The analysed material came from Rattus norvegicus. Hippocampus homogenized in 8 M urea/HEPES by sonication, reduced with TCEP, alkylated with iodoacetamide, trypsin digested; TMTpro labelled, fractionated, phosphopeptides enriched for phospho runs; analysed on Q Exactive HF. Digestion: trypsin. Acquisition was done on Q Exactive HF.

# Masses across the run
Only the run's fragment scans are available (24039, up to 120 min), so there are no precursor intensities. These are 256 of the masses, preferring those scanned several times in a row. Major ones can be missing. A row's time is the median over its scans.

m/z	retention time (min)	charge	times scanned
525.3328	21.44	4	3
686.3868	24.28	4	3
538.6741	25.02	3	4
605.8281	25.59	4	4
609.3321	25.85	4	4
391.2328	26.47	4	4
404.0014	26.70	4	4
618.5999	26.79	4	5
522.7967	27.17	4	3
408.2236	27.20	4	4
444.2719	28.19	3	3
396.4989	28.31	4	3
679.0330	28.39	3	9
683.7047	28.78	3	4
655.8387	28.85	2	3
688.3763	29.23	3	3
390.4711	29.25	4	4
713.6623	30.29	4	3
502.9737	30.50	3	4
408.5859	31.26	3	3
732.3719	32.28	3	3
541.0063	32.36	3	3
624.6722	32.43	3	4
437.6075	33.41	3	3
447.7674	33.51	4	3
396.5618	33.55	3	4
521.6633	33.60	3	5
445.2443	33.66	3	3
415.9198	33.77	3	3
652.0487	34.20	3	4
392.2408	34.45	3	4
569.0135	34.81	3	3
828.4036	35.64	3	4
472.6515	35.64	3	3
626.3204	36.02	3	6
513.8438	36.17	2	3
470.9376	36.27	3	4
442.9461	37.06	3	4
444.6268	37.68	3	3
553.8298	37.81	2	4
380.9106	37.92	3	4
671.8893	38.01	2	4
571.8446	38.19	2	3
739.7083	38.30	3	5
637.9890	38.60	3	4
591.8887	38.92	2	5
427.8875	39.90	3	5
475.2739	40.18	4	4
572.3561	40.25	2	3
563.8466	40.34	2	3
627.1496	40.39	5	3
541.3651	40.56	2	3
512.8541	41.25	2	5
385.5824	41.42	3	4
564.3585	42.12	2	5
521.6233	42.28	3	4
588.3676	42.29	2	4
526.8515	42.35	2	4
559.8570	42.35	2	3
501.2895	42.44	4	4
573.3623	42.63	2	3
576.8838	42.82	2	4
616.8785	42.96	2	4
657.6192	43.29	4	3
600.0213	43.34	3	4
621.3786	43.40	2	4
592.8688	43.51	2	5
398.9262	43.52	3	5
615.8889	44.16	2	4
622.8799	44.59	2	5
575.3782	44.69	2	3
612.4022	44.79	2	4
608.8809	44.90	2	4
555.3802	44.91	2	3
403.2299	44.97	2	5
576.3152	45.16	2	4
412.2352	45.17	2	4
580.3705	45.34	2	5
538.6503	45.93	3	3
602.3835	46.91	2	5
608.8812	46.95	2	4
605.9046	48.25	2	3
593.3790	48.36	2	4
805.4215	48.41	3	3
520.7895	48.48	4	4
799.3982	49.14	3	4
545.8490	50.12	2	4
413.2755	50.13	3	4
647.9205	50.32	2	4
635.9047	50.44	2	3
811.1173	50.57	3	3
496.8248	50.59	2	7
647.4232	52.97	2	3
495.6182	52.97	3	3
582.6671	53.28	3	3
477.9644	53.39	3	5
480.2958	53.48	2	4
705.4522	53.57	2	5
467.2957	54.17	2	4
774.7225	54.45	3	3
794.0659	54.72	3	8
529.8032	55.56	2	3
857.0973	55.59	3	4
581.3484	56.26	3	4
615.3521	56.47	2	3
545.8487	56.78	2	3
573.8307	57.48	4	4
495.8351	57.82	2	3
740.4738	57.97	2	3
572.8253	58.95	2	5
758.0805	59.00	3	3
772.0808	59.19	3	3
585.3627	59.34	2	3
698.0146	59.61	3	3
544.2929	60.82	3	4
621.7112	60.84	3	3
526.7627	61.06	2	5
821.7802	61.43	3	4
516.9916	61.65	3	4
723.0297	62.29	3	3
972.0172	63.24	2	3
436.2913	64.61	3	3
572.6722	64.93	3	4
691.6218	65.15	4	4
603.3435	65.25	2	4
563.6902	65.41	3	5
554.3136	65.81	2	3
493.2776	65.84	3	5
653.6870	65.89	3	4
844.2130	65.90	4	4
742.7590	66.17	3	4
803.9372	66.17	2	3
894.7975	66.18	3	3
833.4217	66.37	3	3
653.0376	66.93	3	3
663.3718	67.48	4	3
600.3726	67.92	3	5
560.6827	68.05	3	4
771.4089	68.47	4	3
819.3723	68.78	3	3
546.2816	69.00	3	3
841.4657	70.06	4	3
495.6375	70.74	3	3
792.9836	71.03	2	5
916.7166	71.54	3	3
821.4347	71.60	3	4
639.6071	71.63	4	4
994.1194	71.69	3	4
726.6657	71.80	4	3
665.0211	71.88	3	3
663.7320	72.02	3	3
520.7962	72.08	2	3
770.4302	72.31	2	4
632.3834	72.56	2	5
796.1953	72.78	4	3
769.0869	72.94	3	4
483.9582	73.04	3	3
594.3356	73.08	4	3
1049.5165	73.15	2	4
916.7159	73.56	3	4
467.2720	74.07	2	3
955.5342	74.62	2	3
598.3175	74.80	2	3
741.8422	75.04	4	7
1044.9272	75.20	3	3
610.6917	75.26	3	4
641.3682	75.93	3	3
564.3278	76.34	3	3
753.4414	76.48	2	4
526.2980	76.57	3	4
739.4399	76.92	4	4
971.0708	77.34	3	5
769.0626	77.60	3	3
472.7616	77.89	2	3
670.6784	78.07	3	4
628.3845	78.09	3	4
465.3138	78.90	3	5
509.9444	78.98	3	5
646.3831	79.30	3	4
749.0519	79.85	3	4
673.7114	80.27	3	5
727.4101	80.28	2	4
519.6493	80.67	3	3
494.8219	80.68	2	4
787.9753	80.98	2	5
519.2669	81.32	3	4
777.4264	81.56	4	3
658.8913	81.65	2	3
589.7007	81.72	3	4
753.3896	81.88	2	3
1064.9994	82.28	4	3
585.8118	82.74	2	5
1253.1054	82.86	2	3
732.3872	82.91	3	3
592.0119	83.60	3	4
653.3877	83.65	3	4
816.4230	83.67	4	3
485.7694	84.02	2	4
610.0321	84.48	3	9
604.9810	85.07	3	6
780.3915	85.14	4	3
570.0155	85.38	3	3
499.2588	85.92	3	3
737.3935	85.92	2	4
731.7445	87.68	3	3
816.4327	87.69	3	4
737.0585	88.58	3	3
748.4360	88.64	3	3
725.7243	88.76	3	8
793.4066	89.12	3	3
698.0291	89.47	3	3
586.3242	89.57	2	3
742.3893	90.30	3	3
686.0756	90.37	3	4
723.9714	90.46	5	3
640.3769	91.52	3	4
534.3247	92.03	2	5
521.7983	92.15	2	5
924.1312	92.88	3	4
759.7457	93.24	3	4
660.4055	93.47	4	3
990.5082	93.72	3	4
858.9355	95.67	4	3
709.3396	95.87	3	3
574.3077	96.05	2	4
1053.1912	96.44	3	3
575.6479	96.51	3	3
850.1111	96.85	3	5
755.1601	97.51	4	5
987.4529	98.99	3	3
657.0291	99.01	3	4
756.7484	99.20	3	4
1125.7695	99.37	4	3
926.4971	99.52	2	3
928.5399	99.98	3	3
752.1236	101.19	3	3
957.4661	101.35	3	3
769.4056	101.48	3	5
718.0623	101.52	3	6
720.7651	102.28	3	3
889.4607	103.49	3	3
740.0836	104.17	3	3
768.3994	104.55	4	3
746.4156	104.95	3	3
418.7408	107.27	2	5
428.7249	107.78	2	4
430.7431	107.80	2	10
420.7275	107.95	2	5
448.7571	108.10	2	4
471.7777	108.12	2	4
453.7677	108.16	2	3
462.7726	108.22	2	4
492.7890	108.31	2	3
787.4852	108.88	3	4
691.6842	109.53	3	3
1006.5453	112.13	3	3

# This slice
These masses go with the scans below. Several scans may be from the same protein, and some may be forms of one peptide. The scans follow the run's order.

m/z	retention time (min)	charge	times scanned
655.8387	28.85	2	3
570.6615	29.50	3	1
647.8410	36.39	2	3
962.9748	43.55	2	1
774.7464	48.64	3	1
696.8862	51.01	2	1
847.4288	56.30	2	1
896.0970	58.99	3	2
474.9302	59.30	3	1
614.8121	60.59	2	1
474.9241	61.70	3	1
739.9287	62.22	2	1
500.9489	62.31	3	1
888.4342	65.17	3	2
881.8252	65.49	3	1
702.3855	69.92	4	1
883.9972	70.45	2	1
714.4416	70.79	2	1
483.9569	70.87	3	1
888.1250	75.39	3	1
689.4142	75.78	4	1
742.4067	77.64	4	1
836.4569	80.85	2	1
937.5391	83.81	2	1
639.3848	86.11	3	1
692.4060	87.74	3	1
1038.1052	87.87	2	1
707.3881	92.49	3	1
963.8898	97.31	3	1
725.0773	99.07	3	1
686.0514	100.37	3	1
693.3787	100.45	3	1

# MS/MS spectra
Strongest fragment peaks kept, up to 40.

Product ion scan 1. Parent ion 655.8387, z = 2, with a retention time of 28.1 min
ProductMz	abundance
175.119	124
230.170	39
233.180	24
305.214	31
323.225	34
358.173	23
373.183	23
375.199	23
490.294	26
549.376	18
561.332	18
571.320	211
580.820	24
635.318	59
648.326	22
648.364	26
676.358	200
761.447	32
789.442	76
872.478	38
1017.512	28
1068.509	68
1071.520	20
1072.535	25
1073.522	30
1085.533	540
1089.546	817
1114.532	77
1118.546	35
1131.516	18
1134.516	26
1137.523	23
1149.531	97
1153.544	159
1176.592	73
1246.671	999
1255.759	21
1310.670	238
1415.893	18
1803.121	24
Candidate peptides: {"(tmtpro)-GQADLM(ox)AER": 0.90}
Source protein: Synaptic vesicle glycoprotein 2B (Sv2b, Q63564)
Identified fragments: y1 (175.119); whole tag (305.214); y3-NH3 (358.173); y3 (375.199); b2 (490.294); b3 (561.332); y5-CH4SO (571.320); y5 (635.318); a4 (648.364); b4 (676.358); a5 (761.447); b5 (789.442); b6-CH4SO (872.478); b8-H2O (1118.546); precursor (1310.670)

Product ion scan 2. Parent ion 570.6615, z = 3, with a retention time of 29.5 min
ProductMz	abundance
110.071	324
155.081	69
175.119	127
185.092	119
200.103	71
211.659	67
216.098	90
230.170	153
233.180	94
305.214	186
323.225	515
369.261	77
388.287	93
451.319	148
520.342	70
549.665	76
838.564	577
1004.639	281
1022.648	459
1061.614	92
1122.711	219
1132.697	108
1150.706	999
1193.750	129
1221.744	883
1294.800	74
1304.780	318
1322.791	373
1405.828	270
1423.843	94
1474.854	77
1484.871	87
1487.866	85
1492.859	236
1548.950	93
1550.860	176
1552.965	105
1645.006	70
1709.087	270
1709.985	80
Candidate peptides: no reliable match

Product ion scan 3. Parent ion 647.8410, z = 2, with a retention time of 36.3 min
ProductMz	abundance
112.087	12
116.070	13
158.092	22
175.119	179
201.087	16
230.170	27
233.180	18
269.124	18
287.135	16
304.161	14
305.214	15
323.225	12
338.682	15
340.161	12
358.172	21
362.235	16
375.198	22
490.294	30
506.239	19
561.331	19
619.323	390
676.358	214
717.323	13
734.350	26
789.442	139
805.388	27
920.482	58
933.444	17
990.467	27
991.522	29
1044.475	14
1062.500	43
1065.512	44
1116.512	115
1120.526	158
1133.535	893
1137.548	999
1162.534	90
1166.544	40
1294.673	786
Relative to scan 1, the neutral mass is about 16.00 Da lighter. Shared peaks include scan 1's b2, b3, b4, b5, y1 and y3. Moved by the same mass: that scan's y5 to 619.323.
Candidate peptides: {"(tmtpro)-GQADLMAER": 0.99}
Source protein: Synaptic vesicle glycoprotein 2B (Sv2b, Q63564)
Identified fragments: immonium R-NH3 (112.087); y1-NH3 (158.092); y1 (175.119); y2-NH3 (287.135); y2 (304.161); whole tag (305.214); y3-NH3 (358.172); b1 (362.235); y3 (375.198); b2 (490.294); y4 (506.239); b3 (561.331); y5 (619.323); b4 (676.358); y6-NH3 (717.323); y6 (734.350); b5 (789.442); y7 (805.388); b6 (920.482); y8 (933.444); b7 (991.522); precursor (1294.673)

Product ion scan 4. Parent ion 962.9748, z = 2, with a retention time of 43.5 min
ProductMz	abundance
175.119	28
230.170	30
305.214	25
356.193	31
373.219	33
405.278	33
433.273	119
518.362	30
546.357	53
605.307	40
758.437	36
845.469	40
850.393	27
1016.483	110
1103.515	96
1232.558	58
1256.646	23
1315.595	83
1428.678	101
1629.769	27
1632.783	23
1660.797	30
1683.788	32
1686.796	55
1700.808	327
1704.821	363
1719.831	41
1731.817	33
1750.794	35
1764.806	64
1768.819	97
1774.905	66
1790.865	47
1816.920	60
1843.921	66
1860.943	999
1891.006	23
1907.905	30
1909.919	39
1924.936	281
Candidate peptides: {"(tmtpro)-QLM(ox)ESPANEMTPTR": 0.99}
Source protein: Cytosol aminopeptidase (Lap3, Q68FS4)
Identified fragments: y1 (175.119); whole tag (305.214); y3-NH3 (356.193); y3 (373.219); a1 (405.278); b1 (433.273); a2 (518.362); b2 (546.357); y5 (605.307); b4-CH4SO (758.437); b5-CH4SO (845.469); y9 (1016.483); y10 (1103.515); y11 (1232.558); b9-CH4SO (1256.646); y12-CH4SO (1315.595); y13-CH4SO (1428.678); precursor (1924.936)

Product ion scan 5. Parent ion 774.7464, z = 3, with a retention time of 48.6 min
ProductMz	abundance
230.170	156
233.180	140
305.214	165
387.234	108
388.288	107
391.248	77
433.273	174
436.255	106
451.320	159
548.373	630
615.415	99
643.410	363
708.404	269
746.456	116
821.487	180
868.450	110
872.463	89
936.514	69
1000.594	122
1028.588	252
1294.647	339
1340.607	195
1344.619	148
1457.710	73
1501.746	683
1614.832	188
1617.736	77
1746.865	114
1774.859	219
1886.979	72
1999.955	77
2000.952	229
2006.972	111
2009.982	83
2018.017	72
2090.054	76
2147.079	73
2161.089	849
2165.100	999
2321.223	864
Candidate peptides: {"(tmtpro)-MC(cam)K(tmtpro)PC(cam)TDIC(cam)PK(tmtpro)": 0.99}
Source protein: Receptor tyrosine-protein kinase erbB-4 (Erbb4, Q62956)
Identified fragments: whole tag (305.214); b1 (436.255); y1 (451.320); y2 (548.373); y3 (708.404); y4 (821.487); y5 (936.514); a3 (1000.594); b3 (1028.588); y8 (1294.647); b7 (1501.746); b8 (1614.832); a9 (1746.865); b9 (1774.859); y10 (1886.979)

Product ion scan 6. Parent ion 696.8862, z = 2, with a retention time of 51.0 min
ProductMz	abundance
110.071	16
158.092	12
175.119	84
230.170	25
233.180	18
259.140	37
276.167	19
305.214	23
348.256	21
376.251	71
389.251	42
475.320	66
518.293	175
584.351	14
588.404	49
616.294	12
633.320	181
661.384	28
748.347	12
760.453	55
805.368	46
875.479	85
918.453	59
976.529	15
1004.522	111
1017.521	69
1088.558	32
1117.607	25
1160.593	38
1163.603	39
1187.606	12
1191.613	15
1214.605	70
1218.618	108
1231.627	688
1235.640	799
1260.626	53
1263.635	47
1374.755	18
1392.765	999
Candidate peptides: {"(tmtpro)-AVLGDDEITR": 0.99}
Source protein: Disks large homolog 1 (Dlg1, Q62696)
Identified fragments: y1-NH3 (158.092); y1 (175.119); y2-NH3 (259.140); y2 (276.167); whole tag (305.214); a1 (348.256); b1 (376.251); y3 (389.251); b2 (475.320); y4 (518.293); b3 (588.404); y5-NH3 (616.294); y5 (633.320); y6 (748.347); b5 (760.453); y7 (805.368); b6 (875.479); y8 (918.453); a7 (976.529); b7 (1004.522); y9 (1017.521); b8 (1117.607); precursor (1392.765)

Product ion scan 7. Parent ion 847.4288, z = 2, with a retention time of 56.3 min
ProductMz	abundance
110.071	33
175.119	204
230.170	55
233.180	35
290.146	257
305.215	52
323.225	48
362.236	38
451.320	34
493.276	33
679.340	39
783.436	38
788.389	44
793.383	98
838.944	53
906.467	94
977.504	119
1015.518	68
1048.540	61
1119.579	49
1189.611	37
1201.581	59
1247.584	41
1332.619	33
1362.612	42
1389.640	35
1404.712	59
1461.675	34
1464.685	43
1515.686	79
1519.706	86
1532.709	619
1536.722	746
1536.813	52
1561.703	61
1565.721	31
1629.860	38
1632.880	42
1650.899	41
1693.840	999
Candidate peptides: {"(tmtpro)-GMGENLAAAAVDDR": 0.99}
Source protein: Pituitary adenylate cyclase-activating polypeptide (Adcyap1, P13589)
Identified fragments: y1 (175.119); y2 (290.146); whole tag (305.215); b1 (362.236); b2 (493.276); b4 (679.340); y8 (788.389); b5 (793.383); b6 (906.467); b7 (977.504); y10 (1015.518); b8 (1048.540); b9 (1119.579); y12 (1201.581); y13 (1332.619); b12 (1404.712); precursor (1693.840)

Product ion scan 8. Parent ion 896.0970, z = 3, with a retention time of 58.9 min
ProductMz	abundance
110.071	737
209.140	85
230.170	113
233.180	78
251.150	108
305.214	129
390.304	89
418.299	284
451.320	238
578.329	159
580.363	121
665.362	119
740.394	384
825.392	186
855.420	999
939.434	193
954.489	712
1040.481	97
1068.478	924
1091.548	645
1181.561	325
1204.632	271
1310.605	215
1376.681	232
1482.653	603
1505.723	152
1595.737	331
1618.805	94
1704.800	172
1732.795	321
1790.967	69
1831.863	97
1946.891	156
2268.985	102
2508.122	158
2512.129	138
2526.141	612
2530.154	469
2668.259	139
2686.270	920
Candidate peptides: {"(tmtpro)-IC(cam)SC(cam)NEIEGDLHVDC(cam)EK(tmtpro)": 0.99}
Source protein: SLIT and NTRK-like family, member 1 (Slitrk1, D3Z8D8)
Identified fragments: immonium H (110.071); internal-LH (251.150); whole tag (305.214); a1 (390.304); b1 (418.299); y1 (451.320); b2 (578.329); y2 (580.363); b3 (665.362); y3 (740.394); b4 (825.392); y4 (855.420); b5 (939.434); y5 (954.489); a6 (1040.481); b6 (1068.478); y6 (1091.548); b7 (1181.561); y7 (1204.632); b8 (1310.605); y9 (1376.681); b10 (1482.653); y10 (1505.723); b11 (1595.737); y11 (1618.805); a12 (1704.800); b12 (1732.795); b13 (1831.863); b14 (1946.891); y16 (2268.985); precursor (2686.270)

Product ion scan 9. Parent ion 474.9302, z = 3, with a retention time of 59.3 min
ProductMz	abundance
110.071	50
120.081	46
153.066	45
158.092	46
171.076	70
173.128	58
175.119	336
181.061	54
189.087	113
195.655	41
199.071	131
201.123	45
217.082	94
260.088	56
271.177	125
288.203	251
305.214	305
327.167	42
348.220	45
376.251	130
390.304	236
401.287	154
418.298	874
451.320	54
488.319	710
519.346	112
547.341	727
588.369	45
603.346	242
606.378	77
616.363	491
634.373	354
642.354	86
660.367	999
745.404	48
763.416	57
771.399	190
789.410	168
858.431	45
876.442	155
Candidate peptides: {"(tmtpro)-LESEGDSLLR": 0.99}
Source protein: Protein transport protein Sec31A (Sec31a, Q9Z2Q1)
Identified fragments: y1-NH3 (158.092); internal-SL-CO (173.128); y1 (175.119); internal-ES-CO (189.087); internal-ES-H2O (199.071); internal-SL (201.123); internal-ES (217.082); internal-GDS (260.088); y2-NH3 (271.177); y2 (288.203); whole tag (305.214); a1 (390.304); y3 (401.287); b1 (418.298); y4 (488.319); a2 (519.346); b2 (547.341); y5 (603.346); a3 (606.378); b3-H2O (616.363); b3 (634.373); y6-H2O (642.354); y6 (660.367); b4-H2O (745.404); b4 (763.416); y7-H2O (771.399); y7 (789.410); y8-H2O (858.431); y8 (876.442)

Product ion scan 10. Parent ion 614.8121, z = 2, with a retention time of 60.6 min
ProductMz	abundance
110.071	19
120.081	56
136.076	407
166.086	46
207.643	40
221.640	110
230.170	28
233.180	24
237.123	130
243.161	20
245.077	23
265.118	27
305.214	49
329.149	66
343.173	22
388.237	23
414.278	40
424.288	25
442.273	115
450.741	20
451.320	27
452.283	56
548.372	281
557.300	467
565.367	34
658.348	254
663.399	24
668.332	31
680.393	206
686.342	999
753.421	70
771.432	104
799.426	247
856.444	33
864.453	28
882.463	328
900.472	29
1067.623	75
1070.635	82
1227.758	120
Candidate peptides: {"(tmtpro)-HDELTYF": 0.99}
Source protein: Cystatin-B (Cstb, P01041)
Identified fragments: immonium H (110.071); immonium F (120.081); immonium Y (136.076); y1 (166.086); internal-TY-CO (237.123); internal-DE (245.077); internal-TY (265.118); whole tag (305.214); y2 (329.149); a1 (414.278); b1 (442.273); b5^2 (450.741); b2 (557.300); a3 (658.348); b3-H2O (668.332); b3 (686.342); a4 (771.432); b4 (799.426); b5-H2O (882.463); b5 (900.472)

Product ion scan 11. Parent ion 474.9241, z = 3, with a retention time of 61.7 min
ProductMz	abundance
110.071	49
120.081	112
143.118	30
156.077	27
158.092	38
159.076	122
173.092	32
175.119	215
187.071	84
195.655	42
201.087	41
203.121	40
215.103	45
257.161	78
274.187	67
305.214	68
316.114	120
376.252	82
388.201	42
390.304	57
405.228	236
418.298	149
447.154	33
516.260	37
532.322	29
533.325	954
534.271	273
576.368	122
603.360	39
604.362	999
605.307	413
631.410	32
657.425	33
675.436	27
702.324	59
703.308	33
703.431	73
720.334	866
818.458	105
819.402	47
Candidate peptides: {"(tmtpro)-IDAVDAEMVR": 0.99}
Source protein: Mitochondrial-processing peptidase subunit beta (Pmpcb, Q03346)
Identified fragments: y1-NH3 (158.092); internal-DA-CO (159.076); internal-AE-CO (173.092); y1 (175.119); internal-DA (187.071); internal-AE (201.087); internal-VD (215.103); y2-NH3 (257.161); y2 (274.187); whole tag (305.214); internal-DAE (316.114); y3-NH3 (388.201); a1 (390.304); y3 (405.228); b1 (418.298); internal-DAEM (447.154); y4-H2O (516.260); b2 (533.325); y4 (534.271); a3 (576.368); b3 (604.362); y5 (605.307); a4 (675.436); y6-H2O (702.324); y6-NH3 (703.308); b4 (703.431); y6 (720.334); b5 (818.458); y7 (819.402)

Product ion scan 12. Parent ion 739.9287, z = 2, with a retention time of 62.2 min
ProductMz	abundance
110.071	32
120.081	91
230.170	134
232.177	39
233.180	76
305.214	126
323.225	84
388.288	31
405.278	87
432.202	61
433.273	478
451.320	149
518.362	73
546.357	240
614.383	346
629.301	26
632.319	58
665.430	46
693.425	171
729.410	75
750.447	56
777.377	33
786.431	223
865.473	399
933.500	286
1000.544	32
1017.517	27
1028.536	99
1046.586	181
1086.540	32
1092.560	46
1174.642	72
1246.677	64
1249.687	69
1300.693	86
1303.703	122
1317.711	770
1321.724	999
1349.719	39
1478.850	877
Candidate peptides: {"(tmtpro)-QIFGDYK(tmtpro)": 0.99}
Source protein: Myelin proteolipid protein (Plp1, P60203)
Identified fragments: immonium F (120.081); whole tag (305.214); a1 (405.278); b1 (433.273); y1 (451.320); a2 (518.362); b2 (546.357); y2 (614.383); a3 (665.430); b3 (693.425); y3 (729.410); b4 (750.447); y4 (786.431); b5 (865.473); y5 (933.500); a6 (1000.544); b6 (1028.536); y6 (1046.586); precursor (1478.850)

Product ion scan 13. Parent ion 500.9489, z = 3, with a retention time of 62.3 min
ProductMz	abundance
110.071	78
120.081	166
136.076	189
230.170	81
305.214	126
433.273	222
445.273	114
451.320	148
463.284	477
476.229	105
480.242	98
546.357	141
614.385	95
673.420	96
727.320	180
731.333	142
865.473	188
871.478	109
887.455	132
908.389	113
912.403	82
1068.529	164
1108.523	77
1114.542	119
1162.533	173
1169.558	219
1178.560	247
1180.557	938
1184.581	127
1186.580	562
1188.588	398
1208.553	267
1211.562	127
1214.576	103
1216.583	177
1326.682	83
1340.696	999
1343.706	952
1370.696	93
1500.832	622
Candidate peptides: {"(tmtpro)-QIFGDYK(tmtpro) and a sodium ion in place of a proton (+21.982 Da), position not fixed by the fragments": 0.40}
Source protein: Myelin proteolipid protein (Plp1, P60203), if the peptide is right
Identified fragments: immonium F (120.081); immonium Y (136.076); whole tag (305.214); b1 (433.273); y1 (451.320); b2 (546.357); y2 (614.385); b5 (887.455); precursor (1500.832)

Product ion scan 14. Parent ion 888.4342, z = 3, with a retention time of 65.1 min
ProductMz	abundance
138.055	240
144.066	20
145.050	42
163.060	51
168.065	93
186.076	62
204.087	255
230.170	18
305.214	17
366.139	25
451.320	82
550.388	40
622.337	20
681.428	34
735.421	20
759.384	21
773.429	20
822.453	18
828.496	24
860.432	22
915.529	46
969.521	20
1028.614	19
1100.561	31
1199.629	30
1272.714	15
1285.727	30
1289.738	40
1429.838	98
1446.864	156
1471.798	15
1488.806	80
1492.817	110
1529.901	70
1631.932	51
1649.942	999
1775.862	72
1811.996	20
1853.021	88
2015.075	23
Candidate peptides: {"(tmtpro)-N(HexNAc2Hex5)ISFMVK(tmtpro)": 0.90}
Source protein: Disintegrin and metalloproteinase domain-containing protein 10 (Adam10, Q10743)
Identified fragments: HexNAc fragment (138.055); HexNAc fragment (144.066); HexNAc-2H2O (168.065); HexNAc-H2O (186.076); HexNAc (204.087); whole tag (305.214); HexHexNAc (366.139); y1 (451.320); y2 (550.388); y3 (681.428); y4 (828.496); y5 (915.529); y6 (1028.614); Y0 (1446.864); Y1 (1649.942); Y2 (1853.021); Y3 (2015.075)

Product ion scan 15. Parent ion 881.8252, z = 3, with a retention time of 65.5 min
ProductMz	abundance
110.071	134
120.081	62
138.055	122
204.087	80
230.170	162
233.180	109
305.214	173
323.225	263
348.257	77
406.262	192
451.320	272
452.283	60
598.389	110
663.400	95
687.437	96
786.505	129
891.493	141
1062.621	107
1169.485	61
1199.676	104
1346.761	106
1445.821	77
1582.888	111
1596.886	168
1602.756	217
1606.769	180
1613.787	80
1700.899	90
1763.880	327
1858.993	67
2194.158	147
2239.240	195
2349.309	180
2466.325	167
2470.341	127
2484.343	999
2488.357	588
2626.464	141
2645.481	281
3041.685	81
Candidate peptides: {"(tmtpro)-SVVLMSHLGRPDGVPMPDK(tmtpro)": 0.60}
Source protein: Phosphoglycerate kinase 1 (Pgk1, P16617), if the peptide is right
Identified fragments: immonium H (110.071); whole tag (305.214); y1 (451.320); y3 (663.400); y5 (891.493); b12 (1596.886)

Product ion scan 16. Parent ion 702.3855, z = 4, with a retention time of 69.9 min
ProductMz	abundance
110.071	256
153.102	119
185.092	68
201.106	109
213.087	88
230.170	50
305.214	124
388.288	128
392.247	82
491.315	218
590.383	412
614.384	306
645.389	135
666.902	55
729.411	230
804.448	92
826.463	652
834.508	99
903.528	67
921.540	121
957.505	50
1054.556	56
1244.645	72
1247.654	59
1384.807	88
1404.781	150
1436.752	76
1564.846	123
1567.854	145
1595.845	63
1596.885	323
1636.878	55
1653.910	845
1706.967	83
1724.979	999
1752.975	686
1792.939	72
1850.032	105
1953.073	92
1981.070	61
Candidate peptides: {"(tmtpro)-SVVLMSHLGRPDGVPMPDK(tmtpro)Y": 0.99}
Source protein: Phosphoglycerate kinase 1 (Pgk1, P16617)
Identified fragments: immonium H (110.071); internal-PD-CO (185.092); internal-PD (213.087); whole tag (305.214); b1 (392.247); b2 (491.315); b3 (590.383); y2 (614.384); internal-PDK(tmtpro) (645.389); y3 (729.411); y4 (826.463); b5 (834.508); b6-H2O (903.528); b6 (921.540); y5 (957.505); y6 (1054.556); b10 (1384.807); b12 (1596.885); b13-NH3 (1636.878); b13 (1653.910); a14 (1724.979); b14 (1752.975); b15 (1850.032); a16 (1953.073); b16 (1981.070)

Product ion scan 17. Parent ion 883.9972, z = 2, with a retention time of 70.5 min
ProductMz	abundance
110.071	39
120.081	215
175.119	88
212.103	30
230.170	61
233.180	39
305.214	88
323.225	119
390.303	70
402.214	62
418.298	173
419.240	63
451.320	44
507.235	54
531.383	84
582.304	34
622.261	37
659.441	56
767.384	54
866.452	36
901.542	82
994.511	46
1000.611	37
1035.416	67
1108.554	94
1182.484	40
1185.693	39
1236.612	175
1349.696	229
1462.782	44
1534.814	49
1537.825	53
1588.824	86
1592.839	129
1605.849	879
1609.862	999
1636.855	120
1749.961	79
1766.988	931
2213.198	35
Candidate peptides: {"(tmtpro)-LIQNQVANYPFR": 0.99}
Source protein: Lipase maturation factor 2 (Lmf2, A1L1J9)
Identified fragments: immonium F (120.081); y1 (175.119); whole tag (305.214); a1 (390.303); y3-NH3 (402.214); b1 (418.298); y3 (419.240); b2 (531.383); y4 (582.304); b3 (659.441); y6 (767.384); y7 (866.452); b5 (901.542); y8 (994.511); b6 (1000.611); y9 (1108.554); b8 (1185.693); y10 (1236.612); y11 (1349.696); precursor (1766.988)

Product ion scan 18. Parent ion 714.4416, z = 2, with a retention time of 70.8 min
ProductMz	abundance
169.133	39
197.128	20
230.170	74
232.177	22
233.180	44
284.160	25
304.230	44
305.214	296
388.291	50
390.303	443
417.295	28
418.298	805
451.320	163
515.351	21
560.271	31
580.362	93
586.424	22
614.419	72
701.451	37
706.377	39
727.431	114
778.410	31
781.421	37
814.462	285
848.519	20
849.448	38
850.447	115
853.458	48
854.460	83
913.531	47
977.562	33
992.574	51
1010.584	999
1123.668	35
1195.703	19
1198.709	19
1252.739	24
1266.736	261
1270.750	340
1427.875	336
Candidate peptides: {"(tmtpro)-IPVSFEK(tmtpro)": 0.99}
Source protein: Apolipoprotein D (Apod, P23593)
Identified fragments: internal-PV-CO (169.133); internal-PV (197.128); internal-PVS (284.160); whole tag (305.214); a1 (390.303); b1 (418.298); y1 (451.320); b2 (515.351); internal-PVSFE (560.271); y2 (580.362); a3 (586.424); b3 (614.419); b4 (701.451); y3 (727.431); y4 (814.462); b5 (848.519); y5 (913.531); b6 (977.562); y6-H2O (992.574); y6 (1010.584); precursor (1427.875)

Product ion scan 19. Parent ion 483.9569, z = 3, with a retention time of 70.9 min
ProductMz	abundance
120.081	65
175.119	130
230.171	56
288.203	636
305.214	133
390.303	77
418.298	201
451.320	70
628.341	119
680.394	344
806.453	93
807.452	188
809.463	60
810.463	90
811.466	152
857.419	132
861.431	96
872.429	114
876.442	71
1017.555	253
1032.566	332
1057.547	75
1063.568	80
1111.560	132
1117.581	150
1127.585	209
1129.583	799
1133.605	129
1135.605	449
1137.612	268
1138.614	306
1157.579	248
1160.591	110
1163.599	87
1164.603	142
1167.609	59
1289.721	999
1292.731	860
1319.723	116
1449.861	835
Candidate peptides: no peptide assigned

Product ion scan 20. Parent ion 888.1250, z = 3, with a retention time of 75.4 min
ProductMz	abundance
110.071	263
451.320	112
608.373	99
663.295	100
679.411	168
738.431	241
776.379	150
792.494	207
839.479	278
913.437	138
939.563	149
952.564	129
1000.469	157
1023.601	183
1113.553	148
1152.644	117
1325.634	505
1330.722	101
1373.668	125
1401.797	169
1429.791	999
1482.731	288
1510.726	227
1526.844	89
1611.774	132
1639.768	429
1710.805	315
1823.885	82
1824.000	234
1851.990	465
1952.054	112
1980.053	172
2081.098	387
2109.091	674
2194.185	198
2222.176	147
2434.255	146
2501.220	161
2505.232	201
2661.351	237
Candidate peptides: {"(tmtpro)-FGVALFC(cam)GC(cam)GHEALTGTEK(tmtpro)": 0.99}
Source protein: Myelin proteolipid protein (Plp1, P60203)
Identified fragments: immonium H (110.071); y1 (451.320); b3 (608.373); b4 (679.411); y4 (738.431); b5 (792.494); y5 (839.479); b6 (939.563); y6 (952.564); y7 (1023.601); y8 (1152.644); b10 (1373.668); a11 (1482.731); b11 (1510.726); a12 (1611.774); b12 (1639.768); b13 (1710.805); b14 (1823.885)

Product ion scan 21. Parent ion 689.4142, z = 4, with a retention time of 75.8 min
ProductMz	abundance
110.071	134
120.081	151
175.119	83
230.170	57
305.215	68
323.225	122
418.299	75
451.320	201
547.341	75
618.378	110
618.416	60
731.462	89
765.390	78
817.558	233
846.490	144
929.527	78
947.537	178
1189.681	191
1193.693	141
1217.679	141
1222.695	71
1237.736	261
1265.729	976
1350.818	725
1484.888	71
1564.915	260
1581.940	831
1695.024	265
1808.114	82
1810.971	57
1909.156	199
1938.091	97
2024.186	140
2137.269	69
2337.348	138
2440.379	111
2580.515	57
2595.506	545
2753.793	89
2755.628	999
Candidate peptides: {"(tmtpro)-LEALDTILPPTRPTDK(tmtpro)PLR": 0.99}
Source protein: Elongation factor 1-alpha 2 (Eef1a2, P62632)
Identified fragments: y1 (175.119); whole tag (305.215); b1 (418.299); b2 (547.341); b3 (618.378); b4 (731.462); y4 (817.558); b5 (846.490); b6-H2O (929.527); b6 (947.537); y10 (1484.888); y11-NH3 (1564.915); y11 (1581.940); y12 (1695.024); y13 (1808.114); y14 (1909.156); b15 (1938.091); y15 (2024.186); y16 (2137.269); y18 (2337.348); b18 (2580.515)

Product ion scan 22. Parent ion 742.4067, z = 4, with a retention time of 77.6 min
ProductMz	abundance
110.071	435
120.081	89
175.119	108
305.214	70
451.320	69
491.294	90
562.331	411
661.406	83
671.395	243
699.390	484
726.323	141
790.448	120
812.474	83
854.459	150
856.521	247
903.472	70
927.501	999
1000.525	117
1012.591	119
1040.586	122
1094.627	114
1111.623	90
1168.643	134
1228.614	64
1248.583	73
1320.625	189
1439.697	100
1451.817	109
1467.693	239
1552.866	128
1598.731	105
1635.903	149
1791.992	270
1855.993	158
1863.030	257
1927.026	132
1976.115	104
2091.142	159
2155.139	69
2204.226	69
Candidate peptides: {"(tmtpro)-WAHLDIAGVM(ox)TNK(tmtpro)DEIPYLR": 0.99}
Source protein: Cytosol aminopeptidase (Lap3, Q68FS4)
Identified fragments: immonium H (110.071); y1 (175.119); whole tag (305.214); b1 (491.294); b2 (562.331); y5 (661.406); a3 (671.395); b3 (699.390); y6 (790.448); b4 (812.474); b5 (927.501); a6 (1012.591); b6 (1040.586); b7 (1111.623); b8 (1168.643); y9 (1451.817); y10 (1552.866); y11-CH4SO (1635.903); y13-CH4SO (1791.992); y13 (1855.993); y14-CH4SO (1863.030); y14 (1927.026); y15-CH4SO (1976.115); y16-CH4SO (2091.142); y16 (2155.139); y17-CH4SO (2204.226)

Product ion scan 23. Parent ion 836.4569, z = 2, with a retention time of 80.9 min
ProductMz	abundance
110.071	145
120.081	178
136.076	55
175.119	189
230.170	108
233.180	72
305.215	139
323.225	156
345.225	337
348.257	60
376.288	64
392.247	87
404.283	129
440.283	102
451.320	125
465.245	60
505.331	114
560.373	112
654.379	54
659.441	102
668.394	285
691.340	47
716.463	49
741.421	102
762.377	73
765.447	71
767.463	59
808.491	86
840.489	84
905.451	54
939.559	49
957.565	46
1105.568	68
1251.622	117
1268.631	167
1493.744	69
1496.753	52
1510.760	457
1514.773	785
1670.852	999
Candidate peptides: {"(tmtpro)-VYSIMGGSIDGLR": 0.99}
Source protein: Protein transport protein Sec31A (Sec31a, Q9Z2Q1)
Identified fragments: immonium Y (136.076); y1 (175.119); whole tag (305.215); y3 (345.225); a1 (376.288); b1 (404.283); b3 (654.379); b4 (767.463); y9 (905.451); y11 (1105.568); y12 (1268.631)

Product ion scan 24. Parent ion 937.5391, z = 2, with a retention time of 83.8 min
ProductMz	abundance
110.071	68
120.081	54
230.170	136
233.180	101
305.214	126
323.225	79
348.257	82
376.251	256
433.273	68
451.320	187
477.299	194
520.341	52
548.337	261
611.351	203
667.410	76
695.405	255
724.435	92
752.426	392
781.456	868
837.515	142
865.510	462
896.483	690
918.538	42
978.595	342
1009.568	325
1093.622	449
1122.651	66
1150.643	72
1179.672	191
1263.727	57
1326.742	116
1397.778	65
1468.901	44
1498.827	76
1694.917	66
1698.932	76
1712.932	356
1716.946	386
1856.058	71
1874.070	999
Candidate peptides: {"(tmtpro)-ATAFGILN(deam)GLC(cam)K(tmtpro)": 0.99}
Source protein: Synaptic vesicle glycoprotein 2B (Sv2b, Q63564)
Identified fragments: immonium F (120.081); whole tag (305.214); a1 (348.257); b1 (376.251); y1 (451.320); b2 (477.299); a3 (520.341); b3 (548.337); y2 (611.351); a4 (667.410); b4 (695.405); y3 (724.435); b5 (752.426); y4 (781.456); a6 (837.515); b6 (865.510); y5 (896.483); b7 (978.595); y6 (1009.568); b8 (1093.622); y7 (1122.651); b9 (1150.643); y8 (1179.672); b10 (1263.727); y9 (1326.742); y10 (1397.778); y11 (1498.827); precursor (1874.070)

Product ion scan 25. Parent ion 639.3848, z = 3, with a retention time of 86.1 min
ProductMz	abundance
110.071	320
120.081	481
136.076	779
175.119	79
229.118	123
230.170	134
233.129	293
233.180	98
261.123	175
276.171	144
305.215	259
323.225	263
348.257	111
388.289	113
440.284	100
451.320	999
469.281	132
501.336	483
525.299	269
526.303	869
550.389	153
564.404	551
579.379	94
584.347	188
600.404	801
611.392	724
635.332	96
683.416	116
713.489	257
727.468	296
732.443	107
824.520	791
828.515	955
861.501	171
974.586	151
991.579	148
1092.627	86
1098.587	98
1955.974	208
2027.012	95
Candidate peptides: {"(tmtpro)-PVVIDYTPYLK(tmtpro)": 0.99}
Source protein: RUN domain-containing protein 3A (Rundc3a, A6HJI8)
Identified fragments: immonium Y (136.076); internal-ID (229.118); internal-PY-CO (233.129); internal-PY (261.123); whole tag (305.215); y1 (451.320); b2 (501.336); y2 (564.404); b3 (600.404); b4 (713.489); y3 (727.468); y4 (824.520); b5 (828.515); b6 (991.579); b7 (1092.627)

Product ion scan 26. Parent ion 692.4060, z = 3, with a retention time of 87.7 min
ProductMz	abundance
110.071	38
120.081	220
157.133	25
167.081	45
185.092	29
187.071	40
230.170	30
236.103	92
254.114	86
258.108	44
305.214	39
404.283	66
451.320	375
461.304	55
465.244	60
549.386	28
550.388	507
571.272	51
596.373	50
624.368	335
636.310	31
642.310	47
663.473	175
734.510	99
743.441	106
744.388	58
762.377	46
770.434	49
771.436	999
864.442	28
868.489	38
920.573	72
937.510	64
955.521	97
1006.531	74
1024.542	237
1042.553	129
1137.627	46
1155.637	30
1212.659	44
Candidate peptides: {"(tmtpro)-VGYFPSSLGEAIVK(tmtpro)": 0.99}
Source protein: Caskin-1 (Caskin1, Q8VHK2)
Identified fragments: immonium F (120.081); internal-PS-H2O (167.081); internal-PS (185.092); internal-GE (187.071); internal-GEA (258.108); whole tag (305.214); b1 (404.283); y1 (451.320); b2 (461.304); y2 (550.388); internal-PSSLGE (571.272); a3 (596.373); b3 (624.368); y3 (663.473); y4 (734.510); a4 (743.441); b4 (771.436); b5 (868.489); y6 (920.573); b6-H2O (937.510); b6 (955.521); b7-H2O (1024.542); b7 (1042.553); b8-H2O (1137.627); b8 (1155.637); b9 (1212.659)

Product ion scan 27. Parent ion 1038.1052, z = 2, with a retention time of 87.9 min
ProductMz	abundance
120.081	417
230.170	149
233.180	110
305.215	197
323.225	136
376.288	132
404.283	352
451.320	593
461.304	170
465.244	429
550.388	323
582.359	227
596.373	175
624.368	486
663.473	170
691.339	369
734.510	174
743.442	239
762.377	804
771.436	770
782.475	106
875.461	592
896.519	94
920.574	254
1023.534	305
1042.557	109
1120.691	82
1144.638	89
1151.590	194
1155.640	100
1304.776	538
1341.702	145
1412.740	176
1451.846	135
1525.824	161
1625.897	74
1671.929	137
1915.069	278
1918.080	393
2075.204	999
Same neutral mass as scan 26, in a different charge state and at about the same time. Shared peaks include scan 26's b4, b7, b8, y1, y2, y3, y4 and y6.
Candidate peptides: {"(tmtpro)-VGYFPSSLGEAIVK(tmtpro)": 0.99}
Source protein: Caskin-1 (Caskin1, Q8VHK2)
Identified fragments: immonium F (120.081); whole tag (305.215); a1 (376.288); b1 (404.283); y1 (451.320); b2 (461.304); y2 (550.388); a3 (596.373); b3 (624.368); y3 (663.473); y4 (734.510); a4 (743.442); b4 (771.436); y6 (920.574); b7 (1042.557); y8 (1120.691); b8 (1155.640); y10 (1304.776); b10 (1341.702); b11 (1412.740); y11 (1451.846); b12 (1525.824); y13 (1671.929); precursor (2075.204)

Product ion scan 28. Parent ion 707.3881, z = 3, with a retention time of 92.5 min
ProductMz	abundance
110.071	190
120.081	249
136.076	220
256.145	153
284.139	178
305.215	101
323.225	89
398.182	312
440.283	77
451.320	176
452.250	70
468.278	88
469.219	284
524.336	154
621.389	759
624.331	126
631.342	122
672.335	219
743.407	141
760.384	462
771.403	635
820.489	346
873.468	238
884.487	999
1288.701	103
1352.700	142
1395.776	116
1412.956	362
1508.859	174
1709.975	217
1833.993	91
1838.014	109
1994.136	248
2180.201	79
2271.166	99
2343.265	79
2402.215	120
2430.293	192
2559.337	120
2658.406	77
Candidate peptides: {"(tmtpro)-M(ox)YGVLPWNAFP(ox)GK(tmtpro)": 0.35}
Source protein: Myelin proteolipid protein (Plp1, P60203), if the peptide is right
Identified fragments: immonium F (120.081); immonium Y (136.076); whole tag (305.215); internal-PWN (398.182); y1 (451.320); b1 (452.250); internal-PWNA (469.219); y3 (621.389); b3 (672.335); a4 (743.407); b4 (771.403); b5-CH4SO (820.489); b5 (884.487); b9-CH4SO (1288.701); b9 (1352.700)

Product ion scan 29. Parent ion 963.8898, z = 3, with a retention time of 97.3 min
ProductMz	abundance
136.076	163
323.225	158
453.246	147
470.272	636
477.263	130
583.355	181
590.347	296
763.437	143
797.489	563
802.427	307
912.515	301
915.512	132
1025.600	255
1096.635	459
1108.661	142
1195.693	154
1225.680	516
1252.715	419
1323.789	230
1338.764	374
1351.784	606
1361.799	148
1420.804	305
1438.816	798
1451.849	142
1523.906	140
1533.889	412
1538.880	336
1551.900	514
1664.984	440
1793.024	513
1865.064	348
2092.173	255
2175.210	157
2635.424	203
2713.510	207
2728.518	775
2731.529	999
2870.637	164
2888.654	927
Candidate peptides: {"(tmtpro)-K(tmtpro)EGNASGVSLLEALDTILPPTR": 0.99}
Source protein: Elongation factor 1-alpha 2 (Eef1a2, P62632)
Identified fragments: y4-NH3 (453.246); y4 (470.272); y5 (583.355); y7 (797.489); y8 (912.515); y9 (1025.600); y10 (1096.635); b5 (1108.661); b6 (1195.693); y11 (1225.680); b7 (1252.715); a8 (1323.789); y12 (1338.764); b8 (1351.784); b9-H2O (1420.804); b9 (1438.816); y13 (1451.849); a10 (1523.906); b10-H2O (1533.889); y14 (1538.880); b10 (1551.900); b11 (1664.984); b13 (1865.064)

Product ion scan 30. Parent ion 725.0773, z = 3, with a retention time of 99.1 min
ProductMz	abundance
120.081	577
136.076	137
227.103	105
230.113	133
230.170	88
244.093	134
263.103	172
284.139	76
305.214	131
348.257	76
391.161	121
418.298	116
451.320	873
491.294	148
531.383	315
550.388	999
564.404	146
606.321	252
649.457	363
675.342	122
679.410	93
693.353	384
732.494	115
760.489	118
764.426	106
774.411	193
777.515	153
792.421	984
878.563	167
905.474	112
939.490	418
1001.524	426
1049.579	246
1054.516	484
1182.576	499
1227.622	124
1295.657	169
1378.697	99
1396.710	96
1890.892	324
Candidate peptides: {"(tmtpro)-WN(deam)SVFDQLTQVVK(tmtpro)": 0.99}
Source protein: mitogen-activated protein kinase kinase (Map2k4, A0ABK0L269)
Identified fragments: immonium F (120.081); internal-TQ (230.113); internal-DQ (244.093); internal-FD (263.103); whole tag (305.214); internal-FDQ (391.161); y1 (451.320); b1 (491.294); y2 (550.388); b2 (606.321); y3 (649.457); b3-H2O (675.342); b3 (693.353); y4-NH3 (760.489); a4 (764.426); b4-H2O (774.411); y4 (777.515); b4 (792.421); y5 (878.563); b5 (939.490); b6 (1054.516); b7 (1182.576); b8 (1295.657); b9-H2O (1378.697); b9 (1396.710)

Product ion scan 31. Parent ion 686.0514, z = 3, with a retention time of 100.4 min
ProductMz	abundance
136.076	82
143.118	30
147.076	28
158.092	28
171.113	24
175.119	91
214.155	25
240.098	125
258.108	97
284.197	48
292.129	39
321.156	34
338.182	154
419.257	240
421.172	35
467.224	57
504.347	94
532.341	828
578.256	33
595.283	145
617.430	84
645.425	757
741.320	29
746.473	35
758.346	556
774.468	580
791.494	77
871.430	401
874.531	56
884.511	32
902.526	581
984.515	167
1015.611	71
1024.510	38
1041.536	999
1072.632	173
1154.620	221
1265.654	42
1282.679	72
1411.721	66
Candidate peptides: {"(tmtpro)-NLIEQIGLLYQEYR": 0.99}
Source protein: Ephexin-1 (Ngef, Q5BKC9)
Identified fragments: immonium Y (136.076); internal-IG-CO (143.118); y1-NH3 (158.092); internal-IG (171.113); y1 (175.119); internal-EQ-H2O (240.098); internal-EQ (258.108); internal-IGL (284.197); internal-YQ (292.129); y2-NH3 (321.156); y2 (338.182); b1 (419.257); internal-YQE (421.172); y3 (467.224); a2 (504.347); b2 (532.341); y4-NH3 (578.256); y4 (595.283); a3 (617.430); b3 (645.425); y5-NH3 (741.320); a4 (746.473); y5 (758.346); b4 (774.468); y6 (871.430); a5 (874.531); b5-H2O (884.511); b5 (902.526); y7 (984.515); b6 (1015.611); y8-NH3 (1024.510); y8 (1041.536); b7 (1072.632); y9 (1154.620); y10-NH3 (1265.654); y10 (1282.679); y11 (1411.721)

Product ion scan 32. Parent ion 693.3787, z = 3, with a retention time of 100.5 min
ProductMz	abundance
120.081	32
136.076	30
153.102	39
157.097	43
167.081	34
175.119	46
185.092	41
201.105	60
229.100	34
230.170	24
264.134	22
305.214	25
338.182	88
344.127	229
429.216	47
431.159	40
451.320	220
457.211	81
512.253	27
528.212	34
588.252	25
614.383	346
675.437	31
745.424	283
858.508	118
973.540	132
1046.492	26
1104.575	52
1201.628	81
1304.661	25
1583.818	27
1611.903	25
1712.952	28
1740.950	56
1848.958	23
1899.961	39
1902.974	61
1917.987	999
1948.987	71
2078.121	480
Candidate peptides: {"(tmtpro)-NLIEQIGLLYQEYR plus a sodium ion in place of a proton (+21.982 Da), site not determined": 0.20, "(tmtpro)-QVERAAEVANAAEFIR": 0.05}
Another sequence also explains some of the peaks.
Source protein: Ephexin-1 (Ngef, Q5BKC9), if the peptide is right
Identified fragments, taking the likeliest candidate: immonium Y (136.076); y1 (175.119); whole tag (305.214); y2 (338.182); b11 (1611.903); a12 (1712.952); b12 (1740.950); precursor (2078.121)

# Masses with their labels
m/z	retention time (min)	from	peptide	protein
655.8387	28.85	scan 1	(tmtpro)-GQADLM(ox)AER	Sv2b
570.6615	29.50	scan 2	not assigned	-
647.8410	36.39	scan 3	(tmtpro)-GQADLMAER	Sv2b
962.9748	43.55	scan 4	(tmtpro)-QLM(ox)ESPANEMTPTR	Lap3
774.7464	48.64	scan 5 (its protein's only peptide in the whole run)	(tmtpro)-MC(cam)K(tmtpro)PC(cam)TDIC(cam)PK(tmtpro)	Erbb4 (rests on one peptide)
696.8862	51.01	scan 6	(tmtpro)-AVLGDDEITR	Dlg1
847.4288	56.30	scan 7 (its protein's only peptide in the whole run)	(tmtpro)-GMGENLAAAAVDDR	Adcyap1 (rests on one peptide)
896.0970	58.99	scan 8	(tmtpro)-IC(cam)SC(cam)NEIEGDLHVDC(cam)EK(tmtpro)	Slitrk1
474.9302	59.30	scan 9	(tmtpro)-LESEGDSLLR	Sec31a
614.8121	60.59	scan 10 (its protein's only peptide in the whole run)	(tmtpro)-HDELTYF	Cstb (rests on one peptide)
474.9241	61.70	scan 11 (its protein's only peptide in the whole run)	(tmtpro)-IDAVDAEMVR	Pmpcb (rests on one peptide)
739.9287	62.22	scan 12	(tmtpro)-QIFGDYK(tmtpro)	Plp1
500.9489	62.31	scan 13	(tmtpro)-QIFGDYK(tmtpro), carrying a sodium ion in place of a proton (+21.982 Da) at an undetermined site (only a guess)	Plp1, if the peptide is right
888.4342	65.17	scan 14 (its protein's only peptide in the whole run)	(tmtpro)-N(HexNAc2Hex5)ISFMVK(tmtpro)	Adam10 (rests on one peptide)
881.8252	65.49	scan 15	(tmtpro)-SVVLMSHLGRPDGVPMPDK(tmtpro) (uncertain)	Pgk1, if the peptide is right
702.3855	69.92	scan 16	(tmtpro)-SVVLMSHLGRPDGVPMPDK(tmtpro)Y	Pgk1
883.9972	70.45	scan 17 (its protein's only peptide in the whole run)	(tmtpro)-LIQNQVANYPFR	Lmf2 (rests on one peptide)
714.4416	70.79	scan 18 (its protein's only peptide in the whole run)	(tmtpro)-IPVSFEK(tmtpro)	Apod (rests on one peptide)
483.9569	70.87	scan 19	not assigned	-
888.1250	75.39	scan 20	(tmtpro)-FGVALFC(cam)GC(cam)GHEALTGTEK(tmtpro)	Plp1
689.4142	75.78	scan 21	(tmtpro)-LEALDTILPPTRPTDK(tmtpro)PLR	Eef1a2
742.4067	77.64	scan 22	(tmtpro)-WAHLDIAGVM(ox)TNK(tmtpro)DEIPYLR	Lap3
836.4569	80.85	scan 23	(tmtpro)-VYSIMGGSIDGLR	Sec31a
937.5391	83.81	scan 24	(tmtpro)-ATAFGILN(deam)GLC(cam)K(tmtpro)	Sv2b
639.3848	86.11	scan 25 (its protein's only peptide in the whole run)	(tmtpro)-PVVIDYTPYLK(tmtpro)	Rundc3a (rests on one peptide)
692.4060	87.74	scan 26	(tmtpro)-VGYFPSSLGEAIVK(tmtpro)	Caskin1
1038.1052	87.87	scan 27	(tmtpro)-VGYFPSSLGEAIVK(tmtpro)	Caskin1
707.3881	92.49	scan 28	(tmtpro)-M(ox)YGVLPWNAFP(ox)GK(tmtpro) (only a guess)	Plp1, if the peptide is right
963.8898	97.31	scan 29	(tmtpro)-K(tmtpro)EGNASGVSLLEALDTILPPTR	Eef1a2
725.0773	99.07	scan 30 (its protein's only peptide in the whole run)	(tmtpro)-WN(deam)SVFDQLTQVVK(tmtpro)	Map2k4 (rests on one peptide)
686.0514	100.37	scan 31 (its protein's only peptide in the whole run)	(tmtpro)-NLIEQIGLLYQEYR	Ngef (rests on one peptide)
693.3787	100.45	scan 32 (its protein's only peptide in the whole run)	(tmtpro)-NLIEQIGLLYQEYR with a sodium ion in place of a proton (+21.982 Da) (unlocalised) (only a guess)	Ngef, if the peptide is right (rests on one peptide)

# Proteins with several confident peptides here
- Scans 1, 3 and 24: 2 peptides of Synaptic vesicle glycoprotein 2B (Sv2b, Q63564). These scans cover residues 76-84 and 624-635 of its 683 residues.
- Scans 4 and 22: 2 peptides of Cytosol aminopeptidase (Lap3, Q68FS4). These scans cover residues 201-214 and 477-496 of its 519 residues.
- Scans 9 and 23: 2 peptides of Protein transport protein Sec31A (Sec31a, Q9Z2Q1). These scans cover residues 330-342 and 676-685 of its 1249 residues.
- Scans 12 and 20: 2 peptides of Myelin proteolipid protein (Plp1, P60203). These scans cover residues 27-45 and 99-105 of its 277 residues. Scans 13 and 28 may belong here too.
- Scans 21 and 29: 2 peptides of Elongation factor 1-alpha 2 (Eef1a2, P62632). These scans cover residues 219-247 of its 463 residues.